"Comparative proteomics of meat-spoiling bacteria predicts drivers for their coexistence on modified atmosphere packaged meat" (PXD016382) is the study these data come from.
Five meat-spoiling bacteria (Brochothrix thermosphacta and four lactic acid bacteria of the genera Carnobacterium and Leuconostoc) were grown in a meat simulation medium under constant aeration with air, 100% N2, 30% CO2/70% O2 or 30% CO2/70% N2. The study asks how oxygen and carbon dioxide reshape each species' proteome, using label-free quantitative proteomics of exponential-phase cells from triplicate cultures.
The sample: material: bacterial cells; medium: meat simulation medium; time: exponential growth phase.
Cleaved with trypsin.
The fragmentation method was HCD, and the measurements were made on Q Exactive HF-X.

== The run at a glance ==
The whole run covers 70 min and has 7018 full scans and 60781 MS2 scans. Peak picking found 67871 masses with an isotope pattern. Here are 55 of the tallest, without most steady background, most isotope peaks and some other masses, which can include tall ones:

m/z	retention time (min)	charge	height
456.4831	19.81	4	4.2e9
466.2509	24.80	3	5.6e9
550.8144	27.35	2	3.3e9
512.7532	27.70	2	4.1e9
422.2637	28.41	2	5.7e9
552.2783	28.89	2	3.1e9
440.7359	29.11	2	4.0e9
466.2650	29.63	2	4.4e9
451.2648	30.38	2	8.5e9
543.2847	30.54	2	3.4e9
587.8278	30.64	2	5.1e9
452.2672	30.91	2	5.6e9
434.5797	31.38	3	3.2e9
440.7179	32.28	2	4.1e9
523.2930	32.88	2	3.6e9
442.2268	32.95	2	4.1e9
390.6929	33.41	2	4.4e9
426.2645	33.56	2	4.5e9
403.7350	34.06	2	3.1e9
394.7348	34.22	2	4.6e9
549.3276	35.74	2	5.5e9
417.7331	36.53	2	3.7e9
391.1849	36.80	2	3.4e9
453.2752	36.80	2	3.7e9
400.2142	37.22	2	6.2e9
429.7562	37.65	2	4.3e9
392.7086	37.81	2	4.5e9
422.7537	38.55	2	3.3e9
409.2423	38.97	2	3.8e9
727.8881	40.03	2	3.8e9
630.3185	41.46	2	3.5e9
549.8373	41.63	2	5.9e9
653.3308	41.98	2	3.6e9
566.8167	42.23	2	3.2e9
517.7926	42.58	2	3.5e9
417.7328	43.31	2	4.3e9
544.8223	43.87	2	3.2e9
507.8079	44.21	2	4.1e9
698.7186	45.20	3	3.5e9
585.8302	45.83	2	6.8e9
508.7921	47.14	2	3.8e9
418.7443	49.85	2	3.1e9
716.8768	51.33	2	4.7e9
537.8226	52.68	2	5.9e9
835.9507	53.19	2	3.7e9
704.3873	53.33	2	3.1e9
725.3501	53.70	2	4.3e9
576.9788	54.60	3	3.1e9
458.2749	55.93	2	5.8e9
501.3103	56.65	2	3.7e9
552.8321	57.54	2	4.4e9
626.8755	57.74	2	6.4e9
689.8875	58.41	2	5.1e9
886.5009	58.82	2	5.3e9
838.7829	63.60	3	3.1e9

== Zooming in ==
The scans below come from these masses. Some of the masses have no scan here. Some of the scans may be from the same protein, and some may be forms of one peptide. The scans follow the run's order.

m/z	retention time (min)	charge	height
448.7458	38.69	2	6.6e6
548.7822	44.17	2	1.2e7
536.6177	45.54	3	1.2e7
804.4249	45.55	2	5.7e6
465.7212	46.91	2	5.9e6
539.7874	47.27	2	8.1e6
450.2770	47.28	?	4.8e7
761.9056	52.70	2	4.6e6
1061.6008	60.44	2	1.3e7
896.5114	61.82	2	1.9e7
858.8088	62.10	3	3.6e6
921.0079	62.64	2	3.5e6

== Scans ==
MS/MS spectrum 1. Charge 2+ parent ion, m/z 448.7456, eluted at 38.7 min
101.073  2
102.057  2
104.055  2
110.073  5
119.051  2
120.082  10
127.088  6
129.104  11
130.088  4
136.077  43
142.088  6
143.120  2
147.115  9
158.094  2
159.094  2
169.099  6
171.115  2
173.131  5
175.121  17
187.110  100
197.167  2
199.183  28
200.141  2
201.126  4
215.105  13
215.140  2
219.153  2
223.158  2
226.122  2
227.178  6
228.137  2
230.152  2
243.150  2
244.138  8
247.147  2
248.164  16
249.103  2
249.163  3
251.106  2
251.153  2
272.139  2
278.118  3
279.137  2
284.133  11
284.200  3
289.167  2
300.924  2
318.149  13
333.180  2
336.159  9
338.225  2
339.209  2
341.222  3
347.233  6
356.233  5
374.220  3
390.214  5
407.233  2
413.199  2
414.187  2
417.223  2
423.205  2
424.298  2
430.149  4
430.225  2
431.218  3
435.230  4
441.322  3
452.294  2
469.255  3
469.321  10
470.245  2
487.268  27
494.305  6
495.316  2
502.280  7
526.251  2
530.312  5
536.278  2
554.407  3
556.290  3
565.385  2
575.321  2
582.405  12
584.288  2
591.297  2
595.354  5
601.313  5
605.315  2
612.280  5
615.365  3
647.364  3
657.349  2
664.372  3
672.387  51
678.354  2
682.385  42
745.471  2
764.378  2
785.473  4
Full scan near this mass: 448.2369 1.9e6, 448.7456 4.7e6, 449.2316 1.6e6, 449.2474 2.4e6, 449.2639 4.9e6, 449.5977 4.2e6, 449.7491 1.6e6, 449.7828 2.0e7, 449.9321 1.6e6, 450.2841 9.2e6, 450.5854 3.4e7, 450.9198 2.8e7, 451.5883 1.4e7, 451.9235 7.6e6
Assignment: DVSTFVTK, probability 0.99
Protein: DNA mismatch repair protein MutL (mutL, A0ABS7V2W3)
What each peak is: 187.110 a2, 682.385 y6, 248.164 y2, 318.149 STF-H2O internal, 215.105 b2, 129.104 y1-H2O, 120.082 Imm-F, 336.159 STF internal, 147.115 y1, 347.233 y3, 494.305 y4, 595.354 y5, 130.088 y1-NH3, 435.230 VSTF internal, 664.372 y6-H2O, 230.152 y2-H2O, 333.180 y6-NH3++

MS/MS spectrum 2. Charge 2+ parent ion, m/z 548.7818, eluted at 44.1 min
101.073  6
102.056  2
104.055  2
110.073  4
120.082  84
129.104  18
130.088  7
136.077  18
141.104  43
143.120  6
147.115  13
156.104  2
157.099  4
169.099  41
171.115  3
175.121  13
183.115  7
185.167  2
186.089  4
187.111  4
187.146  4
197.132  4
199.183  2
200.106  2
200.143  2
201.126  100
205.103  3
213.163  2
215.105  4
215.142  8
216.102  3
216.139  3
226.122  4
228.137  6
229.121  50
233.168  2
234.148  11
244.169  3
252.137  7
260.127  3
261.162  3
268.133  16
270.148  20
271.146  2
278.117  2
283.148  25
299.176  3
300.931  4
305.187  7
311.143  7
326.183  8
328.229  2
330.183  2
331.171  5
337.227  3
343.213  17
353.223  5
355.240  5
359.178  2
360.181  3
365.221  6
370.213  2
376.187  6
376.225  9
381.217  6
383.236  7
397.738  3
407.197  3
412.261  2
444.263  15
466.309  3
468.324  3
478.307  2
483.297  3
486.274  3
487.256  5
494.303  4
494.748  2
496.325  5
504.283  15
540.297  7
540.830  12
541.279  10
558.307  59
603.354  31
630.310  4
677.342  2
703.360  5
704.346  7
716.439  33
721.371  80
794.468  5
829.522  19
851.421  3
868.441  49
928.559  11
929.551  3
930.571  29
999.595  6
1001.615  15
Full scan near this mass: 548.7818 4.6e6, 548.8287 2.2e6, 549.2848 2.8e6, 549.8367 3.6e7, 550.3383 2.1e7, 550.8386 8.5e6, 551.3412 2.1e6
Assignment: DLFYNTPAR, probability 0.98
Protein: DNA mismatch repair protein MutL (mutL, A0ABS7V2W3)
What each peak is: 201.126 a2, 120.082 Imm-F, 721.371 y6, 558.307 y5, 229.121 b2, 868.441 y7, 141.104 PA-CO internal, 169.099 PA internal, 283.148 FY-CO internal, 270.148 TPA internal, 136.077 Imm-Y, 343.213 y3, 444.263 y4, 175.121 y1, 541.279 y5-NH3, 326.183 y3-NH3, 540.297 y5-H2O, 704.346 y6-NH3, 252.137 TPA-H2O internal, 311.143 FY internal, 703.360 y6-H2O, 851.421 y7-NH3, 261.162 LF internal, 216.102 NT internal, 278.117 YN internal, 271.146 y5-NH3++, 233.168 LF-CO internal

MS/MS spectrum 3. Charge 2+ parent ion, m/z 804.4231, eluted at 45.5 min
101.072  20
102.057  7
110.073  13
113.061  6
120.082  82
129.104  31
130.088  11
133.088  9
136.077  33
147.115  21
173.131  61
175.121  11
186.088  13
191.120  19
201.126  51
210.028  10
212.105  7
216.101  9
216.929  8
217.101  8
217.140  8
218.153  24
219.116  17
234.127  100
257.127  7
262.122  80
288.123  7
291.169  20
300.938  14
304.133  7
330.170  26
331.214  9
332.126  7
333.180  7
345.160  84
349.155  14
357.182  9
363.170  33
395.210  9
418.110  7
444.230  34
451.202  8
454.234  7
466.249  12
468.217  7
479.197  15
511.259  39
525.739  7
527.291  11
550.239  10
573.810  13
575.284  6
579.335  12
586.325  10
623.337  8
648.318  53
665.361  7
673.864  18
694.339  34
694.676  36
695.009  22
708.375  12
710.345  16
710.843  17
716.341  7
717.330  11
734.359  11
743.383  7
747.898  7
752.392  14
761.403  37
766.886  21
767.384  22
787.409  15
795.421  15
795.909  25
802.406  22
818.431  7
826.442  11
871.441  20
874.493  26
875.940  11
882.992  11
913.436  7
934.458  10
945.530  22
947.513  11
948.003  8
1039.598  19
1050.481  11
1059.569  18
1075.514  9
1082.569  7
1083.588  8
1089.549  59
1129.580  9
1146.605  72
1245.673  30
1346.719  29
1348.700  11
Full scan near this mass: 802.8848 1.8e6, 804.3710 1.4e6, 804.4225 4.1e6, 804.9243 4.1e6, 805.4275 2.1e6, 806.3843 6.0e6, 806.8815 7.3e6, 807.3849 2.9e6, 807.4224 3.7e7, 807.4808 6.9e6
Assignment: NFTVSNAIIHGYGSK, probability 0.99
Protein: DNA mismatch repair protein MutL (mutL, A0ABS7V2W3)
What each peak is: 234.127 a2, 345.160 b3-H2O, 120.082 Imm-F, 262.122 b2, 1146.605 y11, 173.131 TV-CO internal, 648.318 y6, 201.126 TV internal, 511.259 y5, 761.403 y7, 444.230 b4-H2O, 136.077 Imm-Y, 363.170 b3, 129.104 y1-H2O, 1245.673 y12, 1346.719 y13, 874.493 y8, 795.909 parent-NH3++, 945.530 y9, 147.115 y1, 291.169 y3, 1059.569 y10, 673.864 y13++, 795.421 parent-H2O++, 573.810 y11++, 186.088 NA internal, 110.073 Imm-H, 130.088 y1-NH3, 717.330 b7-NH3, 734.359 b7, 1129.580 y11-NH3, 623.337 y12++, 716.341 b7-H2O, 454.234 y4

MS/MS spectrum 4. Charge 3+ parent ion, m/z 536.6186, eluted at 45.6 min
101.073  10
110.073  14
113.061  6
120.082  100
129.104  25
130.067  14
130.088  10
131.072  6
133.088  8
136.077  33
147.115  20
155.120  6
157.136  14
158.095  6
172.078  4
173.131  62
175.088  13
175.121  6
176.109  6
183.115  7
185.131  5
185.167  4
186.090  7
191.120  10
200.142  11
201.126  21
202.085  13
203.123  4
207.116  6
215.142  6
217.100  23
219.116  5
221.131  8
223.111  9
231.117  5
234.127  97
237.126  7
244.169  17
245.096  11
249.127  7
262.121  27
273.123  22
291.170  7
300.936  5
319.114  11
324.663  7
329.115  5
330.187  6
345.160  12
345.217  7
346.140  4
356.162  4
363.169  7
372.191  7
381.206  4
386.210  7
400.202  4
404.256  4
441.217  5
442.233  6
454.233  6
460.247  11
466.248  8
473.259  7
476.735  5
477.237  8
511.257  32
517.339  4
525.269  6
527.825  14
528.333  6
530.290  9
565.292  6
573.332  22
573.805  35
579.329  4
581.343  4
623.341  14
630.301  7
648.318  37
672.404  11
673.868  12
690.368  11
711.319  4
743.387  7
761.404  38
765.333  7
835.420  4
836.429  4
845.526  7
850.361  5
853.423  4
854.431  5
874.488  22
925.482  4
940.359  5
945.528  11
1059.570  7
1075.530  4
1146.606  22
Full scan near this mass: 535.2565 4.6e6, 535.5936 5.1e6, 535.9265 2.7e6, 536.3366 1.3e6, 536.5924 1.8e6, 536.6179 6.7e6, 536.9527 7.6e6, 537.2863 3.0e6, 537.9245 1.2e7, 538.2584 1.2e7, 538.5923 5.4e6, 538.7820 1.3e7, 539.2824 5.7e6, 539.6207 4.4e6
The same neutral mass as scan 3, in a different charge state and at about the same time. Shared peaks include scan 3's y7, y8, y9, y10, y11, y11++, y12++ and y13++.
Assignment: NFTVSNAIIHGYGSK, probability 0.99
Protein: DNA mismatch repair protein MutL (mutL, A0ABS7V2W3)
What each peak is: 120.082 Imm-F, 234.127 a2, 173.131 TV-CO internal, 761.404 y7, 648.318 y6, 573.805 y11++, 136.077 Imm-Y, 511.257 y5, 262.121 b2, 129.104 y1-H2O, 1146.606 y11, 273.123 SNA internal, 874.488 y8, 201.126 TV internal, 147.115 y1, 623.341 y12++, 110.073 Imm-H, 157.136 AI-CO internal, 202.085 SN internal, 345.160 b3-H2O, 673.868 y13++, 945.528 y9, 245.096 b2-NH3, 130.088 y1-NH3, 530.290 y10++, 221.131 FT-CO internal, 324.663 y6++, 630.301 y6-H2O, 249.127 FT internal, 386.210 SNAI internal, 291.170 y3, 363.169 b3, 743.387 y7-H2O, 372.191 VSNA internal, 1059.570 y10, 183.115 TV-H2O internal, 186.090 NA internal, 454.233 y4, 565.292 y11-NH3++, 158.095 NA-CO internal, 185.131 AI internal, 231.117 FT-H2O internal, 381.206 y7++, 346.140 b3-NH3

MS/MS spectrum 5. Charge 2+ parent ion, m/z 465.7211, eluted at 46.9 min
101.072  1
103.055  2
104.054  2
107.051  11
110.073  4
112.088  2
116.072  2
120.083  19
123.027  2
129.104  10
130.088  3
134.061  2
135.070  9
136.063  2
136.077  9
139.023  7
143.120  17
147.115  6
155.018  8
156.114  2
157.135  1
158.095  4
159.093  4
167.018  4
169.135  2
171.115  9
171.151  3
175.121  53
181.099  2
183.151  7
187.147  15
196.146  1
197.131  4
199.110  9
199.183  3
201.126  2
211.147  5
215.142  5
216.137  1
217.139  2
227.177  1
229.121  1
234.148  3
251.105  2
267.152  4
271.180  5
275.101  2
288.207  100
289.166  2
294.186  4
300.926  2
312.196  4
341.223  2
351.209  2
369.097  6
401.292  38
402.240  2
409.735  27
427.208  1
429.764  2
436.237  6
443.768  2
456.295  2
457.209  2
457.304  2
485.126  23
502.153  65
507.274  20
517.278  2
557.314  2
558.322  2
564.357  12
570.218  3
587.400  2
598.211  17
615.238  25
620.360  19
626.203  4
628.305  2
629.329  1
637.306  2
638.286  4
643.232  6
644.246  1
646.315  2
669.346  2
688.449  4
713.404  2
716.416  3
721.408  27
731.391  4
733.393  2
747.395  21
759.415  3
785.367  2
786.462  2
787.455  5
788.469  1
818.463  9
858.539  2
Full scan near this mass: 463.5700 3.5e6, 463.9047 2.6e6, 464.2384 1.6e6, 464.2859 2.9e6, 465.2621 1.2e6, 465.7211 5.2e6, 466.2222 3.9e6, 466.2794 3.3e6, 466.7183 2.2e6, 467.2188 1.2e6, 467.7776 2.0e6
Assignment: (+42.01)-NQEDLNR, probability 0.45; or other, probability 0.55
Protein: Phosphate propanoyltransferase (eutD, A0AAW9JYQ1, Carnobacterium maltaromaticum), if the peptide is right
What each peak is: 175.121 y1, 158.095 y1-NH3, 517.278 y4, 628.305 y5-H2O, 402.240 y3, 646.315 y5, 457.209 parent-NH3++, 289.166 y2, 112.088 Imm-R-NH3, 101.072 Imm-Q
Probable co-eluting peptide: LPTIAFNR/2 at m/z 466.28, with 211.147 b2, 312.196 b3, 436.237 y3, 507.274 y4, 620.360 y5, 721.408 y6, 818.463 y7

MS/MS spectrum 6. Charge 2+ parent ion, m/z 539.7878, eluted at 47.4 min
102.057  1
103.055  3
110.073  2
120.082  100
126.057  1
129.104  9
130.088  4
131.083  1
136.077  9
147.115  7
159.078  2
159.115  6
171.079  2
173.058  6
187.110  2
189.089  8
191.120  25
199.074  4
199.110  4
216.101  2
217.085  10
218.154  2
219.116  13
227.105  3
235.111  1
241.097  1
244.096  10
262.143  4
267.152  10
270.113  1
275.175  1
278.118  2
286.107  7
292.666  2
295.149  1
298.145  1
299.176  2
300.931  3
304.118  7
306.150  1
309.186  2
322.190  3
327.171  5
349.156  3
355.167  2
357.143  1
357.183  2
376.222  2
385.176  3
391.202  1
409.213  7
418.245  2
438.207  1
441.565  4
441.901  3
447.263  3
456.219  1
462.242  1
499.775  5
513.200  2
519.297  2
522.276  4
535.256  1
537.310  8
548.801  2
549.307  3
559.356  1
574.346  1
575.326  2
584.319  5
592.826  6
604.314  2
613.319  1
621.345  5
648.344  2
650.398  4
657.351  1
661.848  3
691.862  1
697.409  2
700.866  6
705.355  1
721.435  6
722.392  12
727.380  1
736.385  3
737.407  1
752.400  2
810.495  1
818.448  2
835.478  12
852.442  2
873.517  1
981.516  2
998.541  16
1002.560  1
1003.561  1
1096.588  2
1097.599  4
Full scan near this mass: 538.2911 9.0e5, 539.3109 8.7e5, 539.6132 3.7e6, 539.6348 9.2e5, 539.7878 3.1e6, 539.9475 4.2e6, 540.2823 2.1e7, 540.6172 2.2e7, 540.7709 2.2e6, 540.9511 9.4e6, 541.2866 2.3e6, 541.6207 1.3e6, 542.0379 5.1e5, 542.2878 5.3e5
Assignment: DGALTVAEFR, probability 0.99
Protein: DNA mismatch repair protein MutL (mutL, A0ABS7V2W3)
What each peak is: 120.082 Imm-F, 722.392 y6, 835.478 y7, 244.096 b3, 173.058 b2, 621.345 y5, 522.276 y4, 322.190 y2, 357.183 b4, 818.448 y7-NH3, 418.245 y7++, 604.314 y5-NH3, 216.101 a3, 102.057 Imm-E
Probable co-eluting peptide: FFPEGNDLIHATGAK/3 at m/z 539.61, with 147.115 y1, 218.154 y2, 275.175 y3, 295.149 b2, 376.222 y4, 447.263 y5, 584.319 y6, 697.409 y7, 810.495 y8, 1096.588 y11

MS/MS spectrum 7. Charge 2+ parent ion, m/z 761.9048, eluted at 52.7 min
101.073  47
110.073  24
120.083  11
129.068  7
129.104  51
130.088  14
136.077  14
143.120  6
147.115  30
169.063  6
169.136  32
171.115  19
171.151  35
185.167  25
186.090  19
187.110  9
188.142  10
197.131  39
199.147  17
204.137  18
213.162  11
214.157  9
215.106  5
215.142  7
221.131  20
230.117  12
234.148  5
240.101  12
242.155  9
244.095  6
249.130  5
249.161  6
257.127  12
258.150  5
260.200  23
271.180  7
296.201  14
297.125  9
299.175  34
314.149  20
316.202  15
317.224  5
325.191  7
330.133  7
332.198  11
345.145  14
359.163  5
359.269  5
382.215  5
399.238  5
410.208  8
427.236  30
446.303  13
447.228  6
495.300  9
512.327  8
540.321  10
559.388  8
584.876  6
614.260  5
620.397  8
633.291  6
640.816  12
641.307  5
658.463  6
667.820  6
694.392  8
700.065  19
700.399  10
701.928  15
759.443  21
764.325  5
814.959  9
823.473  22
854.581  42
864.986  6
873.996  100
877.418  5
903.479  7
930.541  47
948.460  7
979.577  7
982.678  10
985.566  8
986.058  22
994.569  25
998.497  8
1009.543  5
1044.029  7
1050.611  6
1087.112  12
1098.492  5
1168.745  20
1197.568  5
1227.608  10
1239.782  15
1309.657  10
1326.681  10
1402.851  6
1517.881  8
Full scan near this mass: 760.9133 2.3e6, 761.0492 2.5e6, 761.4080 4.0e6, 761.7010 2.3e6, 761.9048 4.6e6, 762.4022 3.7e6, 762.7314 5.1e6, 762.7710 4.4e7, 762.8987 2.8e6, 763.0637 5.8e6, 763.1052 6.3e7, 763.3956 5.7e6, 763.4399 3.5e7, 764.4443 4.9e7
Assignment: PVVTQFTLTEMEK, probability 0.55; or other, probability 0.45
Protein: DNA mismatch repair protein MutL (mutL, A0ABS7V2W3), if the peptide is right
What each peak is: 129.104 y1-H2O, 101.073 Imm-Q, 197.131 b2, 169.136 a2, 147.115 y1, 130.088 y1-NH3, 296.201 b3, 120.083 Imm-F, 1326.681 y11, 1309.657 y11-NH3, 1227.608 y10, 998.497 y8, 258.150 y2-H2O

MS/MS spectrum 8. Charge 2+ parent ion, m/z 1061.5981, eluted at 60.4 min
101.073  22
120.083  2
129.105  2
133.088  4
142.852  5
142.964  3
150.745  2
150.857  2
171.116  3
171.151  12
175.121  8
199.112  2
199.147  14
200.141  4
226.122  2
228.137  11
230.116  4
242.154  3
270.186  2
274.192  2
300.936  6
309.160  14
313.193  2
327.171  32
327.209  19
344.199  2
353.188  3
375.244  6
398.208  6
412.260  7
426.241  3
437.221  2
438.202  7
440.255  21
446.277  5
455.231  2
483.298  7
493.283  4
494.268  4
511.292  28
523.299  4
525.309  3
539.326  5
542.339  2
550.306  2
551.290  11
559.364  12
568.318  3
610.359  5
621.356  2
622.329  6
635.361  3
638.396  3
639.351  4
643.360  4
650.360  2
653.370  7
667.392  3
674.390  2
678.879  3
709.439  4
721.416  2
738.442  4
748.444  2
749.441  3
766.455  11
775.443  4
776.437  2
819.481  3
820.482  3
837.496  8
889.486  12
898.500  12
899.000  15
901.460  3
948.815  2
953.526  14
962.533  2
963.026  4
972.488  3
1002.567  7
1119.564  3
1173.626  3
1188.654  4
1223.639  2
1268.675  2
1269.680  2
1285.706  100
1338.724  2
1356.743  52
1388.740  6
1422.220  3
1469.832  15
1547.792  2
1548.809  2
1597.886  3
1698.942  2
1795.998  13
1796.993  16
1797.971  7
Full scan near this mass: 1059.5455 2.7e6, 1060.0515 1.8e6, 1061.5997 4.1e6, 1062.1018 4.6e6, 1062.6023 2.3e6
Assignment: VVQPTQIAPWLNTDLATVR, probability 0.99
Protein: DNA mismatch repair protein MutL (mutL, A0ABS7V2W3)
What each peak is: 1285.706 y11, 1356.743 y12, 327.171 QPT internal, 511.292 PTQIA internal, 101.073 Imm-Q, 440.255 PTQI internal, 327.209 b3, 1796.993 y16 isotope, 1469.832 y13, 899.000 y16++ isotope, 199.147 b2, 309.160 QPT-H2O internal, 953.526 y17-H2O++, 1795.998 y16, 171.151 a2, 559.364 y5, 898.500 y16++, 889.486 y8, 766.455 b7, 228.137 VQ internal, 837.496 b8, 175.121 y1, 1002.567 y9, 653.370 b6, 375.244 y3, 446.277 y4, 230.116 TQ internal, 963.026 y17++ isotope, 775.443 y7, 1188.654 y10, 200.141 VQ-CO internal, 643.360 y11++, 1597.886 y14, 242.154 QI internal, 525.309 b5, 635.361 b6-H2O, 678.879 y12++, 819.481 b8-H2O, 426.241 VQPT internal, 171.116 PT-CO internal, 274.192 y2, 199.112 PT internal, 748.444 b7-H2O, 1698.942 y15, 1269.680 y11-NH3 isotope, 226.122 QP internal, 962.533 y17++, 455.231 QPTQ internal, 1268.675 y11-NH3, 674.390 y6, 313.193 QIA internal, 1338.724 y12-H2O, 542.339 y5-NH3

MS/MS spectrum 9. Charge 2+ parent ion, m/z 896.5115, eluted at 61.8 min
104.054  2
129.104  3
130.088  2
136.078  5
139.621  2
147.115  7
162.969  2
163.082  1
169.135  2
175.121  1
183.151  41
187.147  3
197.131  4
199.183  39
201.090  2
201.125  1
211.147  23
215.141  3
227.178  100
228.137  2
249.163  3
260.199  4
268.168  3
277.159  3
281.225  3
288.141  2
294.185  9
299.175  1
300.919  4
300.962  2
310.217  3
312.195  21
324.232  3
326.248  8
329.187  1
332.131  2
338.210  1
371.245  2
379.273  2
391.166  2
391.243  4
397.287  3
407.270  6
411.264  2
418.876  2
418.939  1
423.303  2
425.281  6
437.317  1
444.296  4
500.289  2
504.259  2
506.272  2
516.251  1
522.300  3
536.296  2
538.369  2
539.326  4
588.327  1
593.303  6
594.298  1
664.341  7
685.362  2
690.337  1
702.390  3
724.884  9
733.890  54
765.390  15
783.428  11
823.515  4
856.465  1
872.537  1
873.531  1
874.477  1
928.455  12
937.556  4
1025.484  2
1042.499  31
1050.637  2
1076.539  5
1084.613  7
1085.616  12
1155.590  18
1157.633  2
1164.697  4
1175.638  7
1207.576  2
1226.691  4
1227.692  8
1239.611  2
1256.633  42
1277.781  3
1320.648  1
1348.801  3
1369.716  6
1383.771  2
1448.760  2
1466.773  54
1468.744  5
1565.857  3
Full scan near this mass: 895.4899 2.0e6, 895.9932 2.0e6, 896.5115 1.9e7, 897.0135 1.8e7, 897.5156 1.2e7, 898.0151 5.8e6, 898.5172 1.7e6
Assignment: LLVPITINYTASDMLK, probability 0.99
Protein: DNA mismatch repair protein MutL (mutL, A0ABS7V2W3)
What each peak is: 227.178 b2, 1466.773 y13, 733.890 y13++, 1256.633 y11, 183.151 PI-CO internal, 199.183 a2, 1042.499 y9, 211.147 PI internal, 312.195 PIT internal, 1155.590 y10, 765.390 y7, 928.455 y8, 783.428 y14++, 724.884 y13-H2O++, 294.185 PIT-H2O internal, 326.248 b3, 664.341 y6, 147.115 y1, 593.303 y5, 1369.716 y12, 425.281 PITI internal, 136.078 Imm-Y, 260.199 y2, 391.243 y3, 539.326 PITIN internal, 197.131 VP internal, 187.147 IT-CO internal, 129.104 y1-H2O, 215.141 IT internal, 702.390 PITINY internal, 310.217 LVP internal, 130.088 y1-NH3, 423.303 b4, 685.362 y12++, 104.054 Imm-M, 169.135 VP-CO internal, 1448.760 y13-H2O, 1383.771 b13-H2O, 506.272 y4, 411.264 VPIT internal, 228.137 IN internal, 1239.611 y11-NH3, 329.187 TIN internal
Probable co-eluting peptide: EAMLALNINPIIEPVR/2 at m/z 897.01, with 175.121 y1, 201.090 b2, 332.131 b3, 371.245 y3, 500.289 y4, 516.251 b5, 823.515 y7, 856.465 b8, 937.556 y8, 1050.637 y9

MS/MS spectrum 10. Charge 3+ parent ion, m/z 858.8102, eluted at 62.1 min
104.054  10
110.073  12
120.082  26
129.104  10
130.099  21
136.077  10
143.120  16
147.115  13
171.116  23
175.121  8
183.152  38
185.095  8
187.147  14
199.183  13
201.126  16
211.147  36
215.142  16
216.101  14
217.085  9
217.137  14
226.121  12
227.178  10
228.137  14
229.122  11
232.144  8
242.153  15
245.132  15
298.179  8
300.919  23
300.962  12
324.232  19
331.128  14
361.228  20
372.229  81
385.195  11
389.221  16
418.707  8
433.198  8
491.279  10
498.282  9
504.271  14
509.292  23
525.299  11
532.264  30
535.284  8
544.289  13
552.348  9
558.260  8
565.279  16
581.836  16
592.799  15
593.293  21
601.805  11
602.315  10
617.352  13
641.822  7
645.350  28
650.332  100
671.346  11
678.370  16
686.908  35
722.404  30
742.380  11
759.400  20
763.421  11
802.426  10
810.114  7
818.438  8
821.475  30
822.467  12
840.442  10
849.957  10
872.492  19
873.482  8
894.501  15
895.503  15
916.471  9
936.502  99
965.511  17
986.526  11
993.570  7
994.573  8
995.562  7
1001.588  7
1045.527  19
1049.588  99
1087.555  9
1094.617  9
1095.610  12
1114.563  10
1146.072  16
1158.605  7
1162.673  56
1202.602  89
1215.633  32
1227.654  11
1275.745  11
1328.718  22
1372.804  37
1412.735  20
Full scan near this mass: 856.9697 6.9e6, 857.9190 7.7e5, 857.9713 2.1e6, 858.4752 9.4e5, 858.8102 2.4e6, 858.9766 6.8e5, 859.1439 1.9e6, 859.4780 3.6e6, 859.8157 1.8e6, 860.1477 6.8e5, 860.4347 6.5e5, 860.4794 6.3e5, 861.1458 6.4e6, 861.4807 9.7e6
Assignment: FPMGVININTDPLLIDVNVHPQK, probability 0.95
Protein: DNA mismatch repair protein MutL (mutL, A0ABS7V2W3)
What each peak is: 1049.588 y9, 936.502 y8, 1202.602 b11, 372.229 y3, 1162.673 y10, 183.152 PL-CO internal, 1372.804 y12, 211.147 PL internal, 686.908 y12++, 821.475 y7, 532.264 b5, 722.404 y6, 645.350 b6, 120.082 Imm-F, 509.292 y4, 759.400 b7, 1412.735 b13, 872.492 b8, 324.232 PLL internal, 201.126 ID-CO internal, 581.836 y10++, 245.132 b2, 331.128 NTD internal, 217.137 a2, 504.271 a5, 228.137 IN internal, 216.101 NT internal, 147.115 y1, 617.352 a6, 199.183 LL-CO internal, 226.121 PQ internal, 110.073 Imm-H, 229.122 ID internal, 1275.745 y11, 525.299 y9++, 986.526 b9, 742.380 b7-NH3, 385.195 PMGV internal, 491.279 y4-H2O, 227.178 LL internal, 104.054 Imm-M, 129.104 y1-H2O, 498.282 PMGVI internal, 552.348 PLLID internal, 217.085 TD internal, 433.198 b4

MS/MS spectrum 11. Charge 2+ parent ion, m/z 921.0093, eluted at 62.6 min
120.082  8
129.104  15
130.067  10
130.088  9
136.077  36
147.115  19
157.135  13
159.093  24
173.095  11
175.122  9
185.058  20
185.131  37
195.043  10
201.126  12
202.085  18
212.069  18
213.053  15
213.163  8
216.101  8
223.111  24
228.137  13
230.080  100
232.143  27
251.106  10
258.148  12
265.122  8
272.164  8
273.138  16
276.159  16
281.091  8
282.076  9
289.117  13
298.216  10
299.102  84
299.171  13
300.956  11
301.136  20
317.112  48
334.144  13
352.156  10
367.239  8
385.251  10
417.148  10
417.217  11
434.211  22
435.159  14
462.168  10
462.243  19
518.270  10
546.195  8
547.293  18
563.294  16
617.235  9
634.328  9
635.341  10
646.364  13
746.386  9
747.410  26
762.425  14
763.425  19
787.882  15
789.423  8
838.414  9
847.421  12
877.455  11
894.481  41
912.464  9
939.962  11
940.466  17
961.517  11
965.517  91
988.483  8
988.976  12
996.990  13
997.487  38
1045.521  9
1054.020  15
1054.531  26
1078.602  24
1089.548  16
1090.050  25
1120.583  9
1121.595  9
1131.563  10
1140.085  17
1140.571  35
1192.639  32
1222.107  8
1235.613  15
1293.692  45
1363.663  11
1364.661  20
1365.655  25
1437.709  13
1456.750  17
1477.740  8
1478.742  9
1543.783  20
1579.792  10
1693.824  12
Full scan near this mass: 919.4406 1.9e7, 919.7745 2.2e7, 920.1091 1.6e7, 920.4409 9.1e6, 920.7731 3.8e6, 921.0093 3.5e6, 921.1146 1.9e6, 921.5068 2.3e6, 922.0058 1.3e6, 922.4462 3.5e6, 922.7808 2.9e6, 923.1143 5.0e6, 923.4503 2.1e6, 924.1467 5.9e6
Assignment: LALSYTNIAFTVISDGR, probability 0.99
Protein: DNA mismatch repair protein MutL (mutL, A0ABS7V2W3)
What each peak is: 965.517 y9, 1293.692 y12, 894.481 y8, 185.131 b2, 136.077 Imm-Y, 1192.639 y11, 232.143 y2, 747.410 y7, 1078.602 y10, 434.211 y4, 1543.783 y14, 547.293 y5, 1456.750 y13, 334.144 SYT-H2O internal, 157.135 a2, 646.364 y6, 877.455 y8-NH3, 385.251 b4, 298.216 b3, 352.156 SYT internal, 175.122 y1, 746.386 b7-NH3, 120.082 Imm-F, 367.239 b4-H2O, 272.164 ALS internal

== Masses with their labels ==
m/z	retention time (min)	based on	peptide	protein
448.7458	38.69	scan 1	DVSTFVTK	mutL
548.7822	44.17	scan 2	DLFYNTPAR	mutL
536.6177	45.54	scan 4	NFTVSNAIIHGYGSK	mutL
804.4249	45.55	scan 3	NFTVSNAIIHGYGSK	mutL
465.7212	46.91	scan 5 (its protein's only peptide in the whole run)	(+42.01)-NQEDLNR (only a guess)	eutD, if the peptide is right (rests on one peptide)
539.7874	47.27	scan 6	DGALTVAEFR	mutL
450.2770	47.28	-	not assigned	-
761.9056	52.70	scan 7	PVVTQFTLTEMEK (uncertain)	mutL, if the peptide is right
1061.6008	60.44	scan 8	VVQPTQIAPWLNTDLATVR	mutL
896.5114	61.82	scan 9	LLVPITINYTASDMLK	mutL
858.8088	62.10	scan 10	FPMGVININTDPLLIDVNVHPQK	mutL
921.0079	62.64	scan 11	LALSYTNIAFTVISDGR	mutL

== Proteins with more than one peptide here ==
- Scans 1, 2, 3, 4, 6, 8, 9, 10 and 11: 8 peptides of DNA mismatch repair protein MutL (mutL, A0ABS7V2W3). These scans cover residues 149-157, 178-194, 261-275, 281-303, 350-368, 397-404, 507-522 and 573-582 of its 659 residues. Scan 7 may belong here too.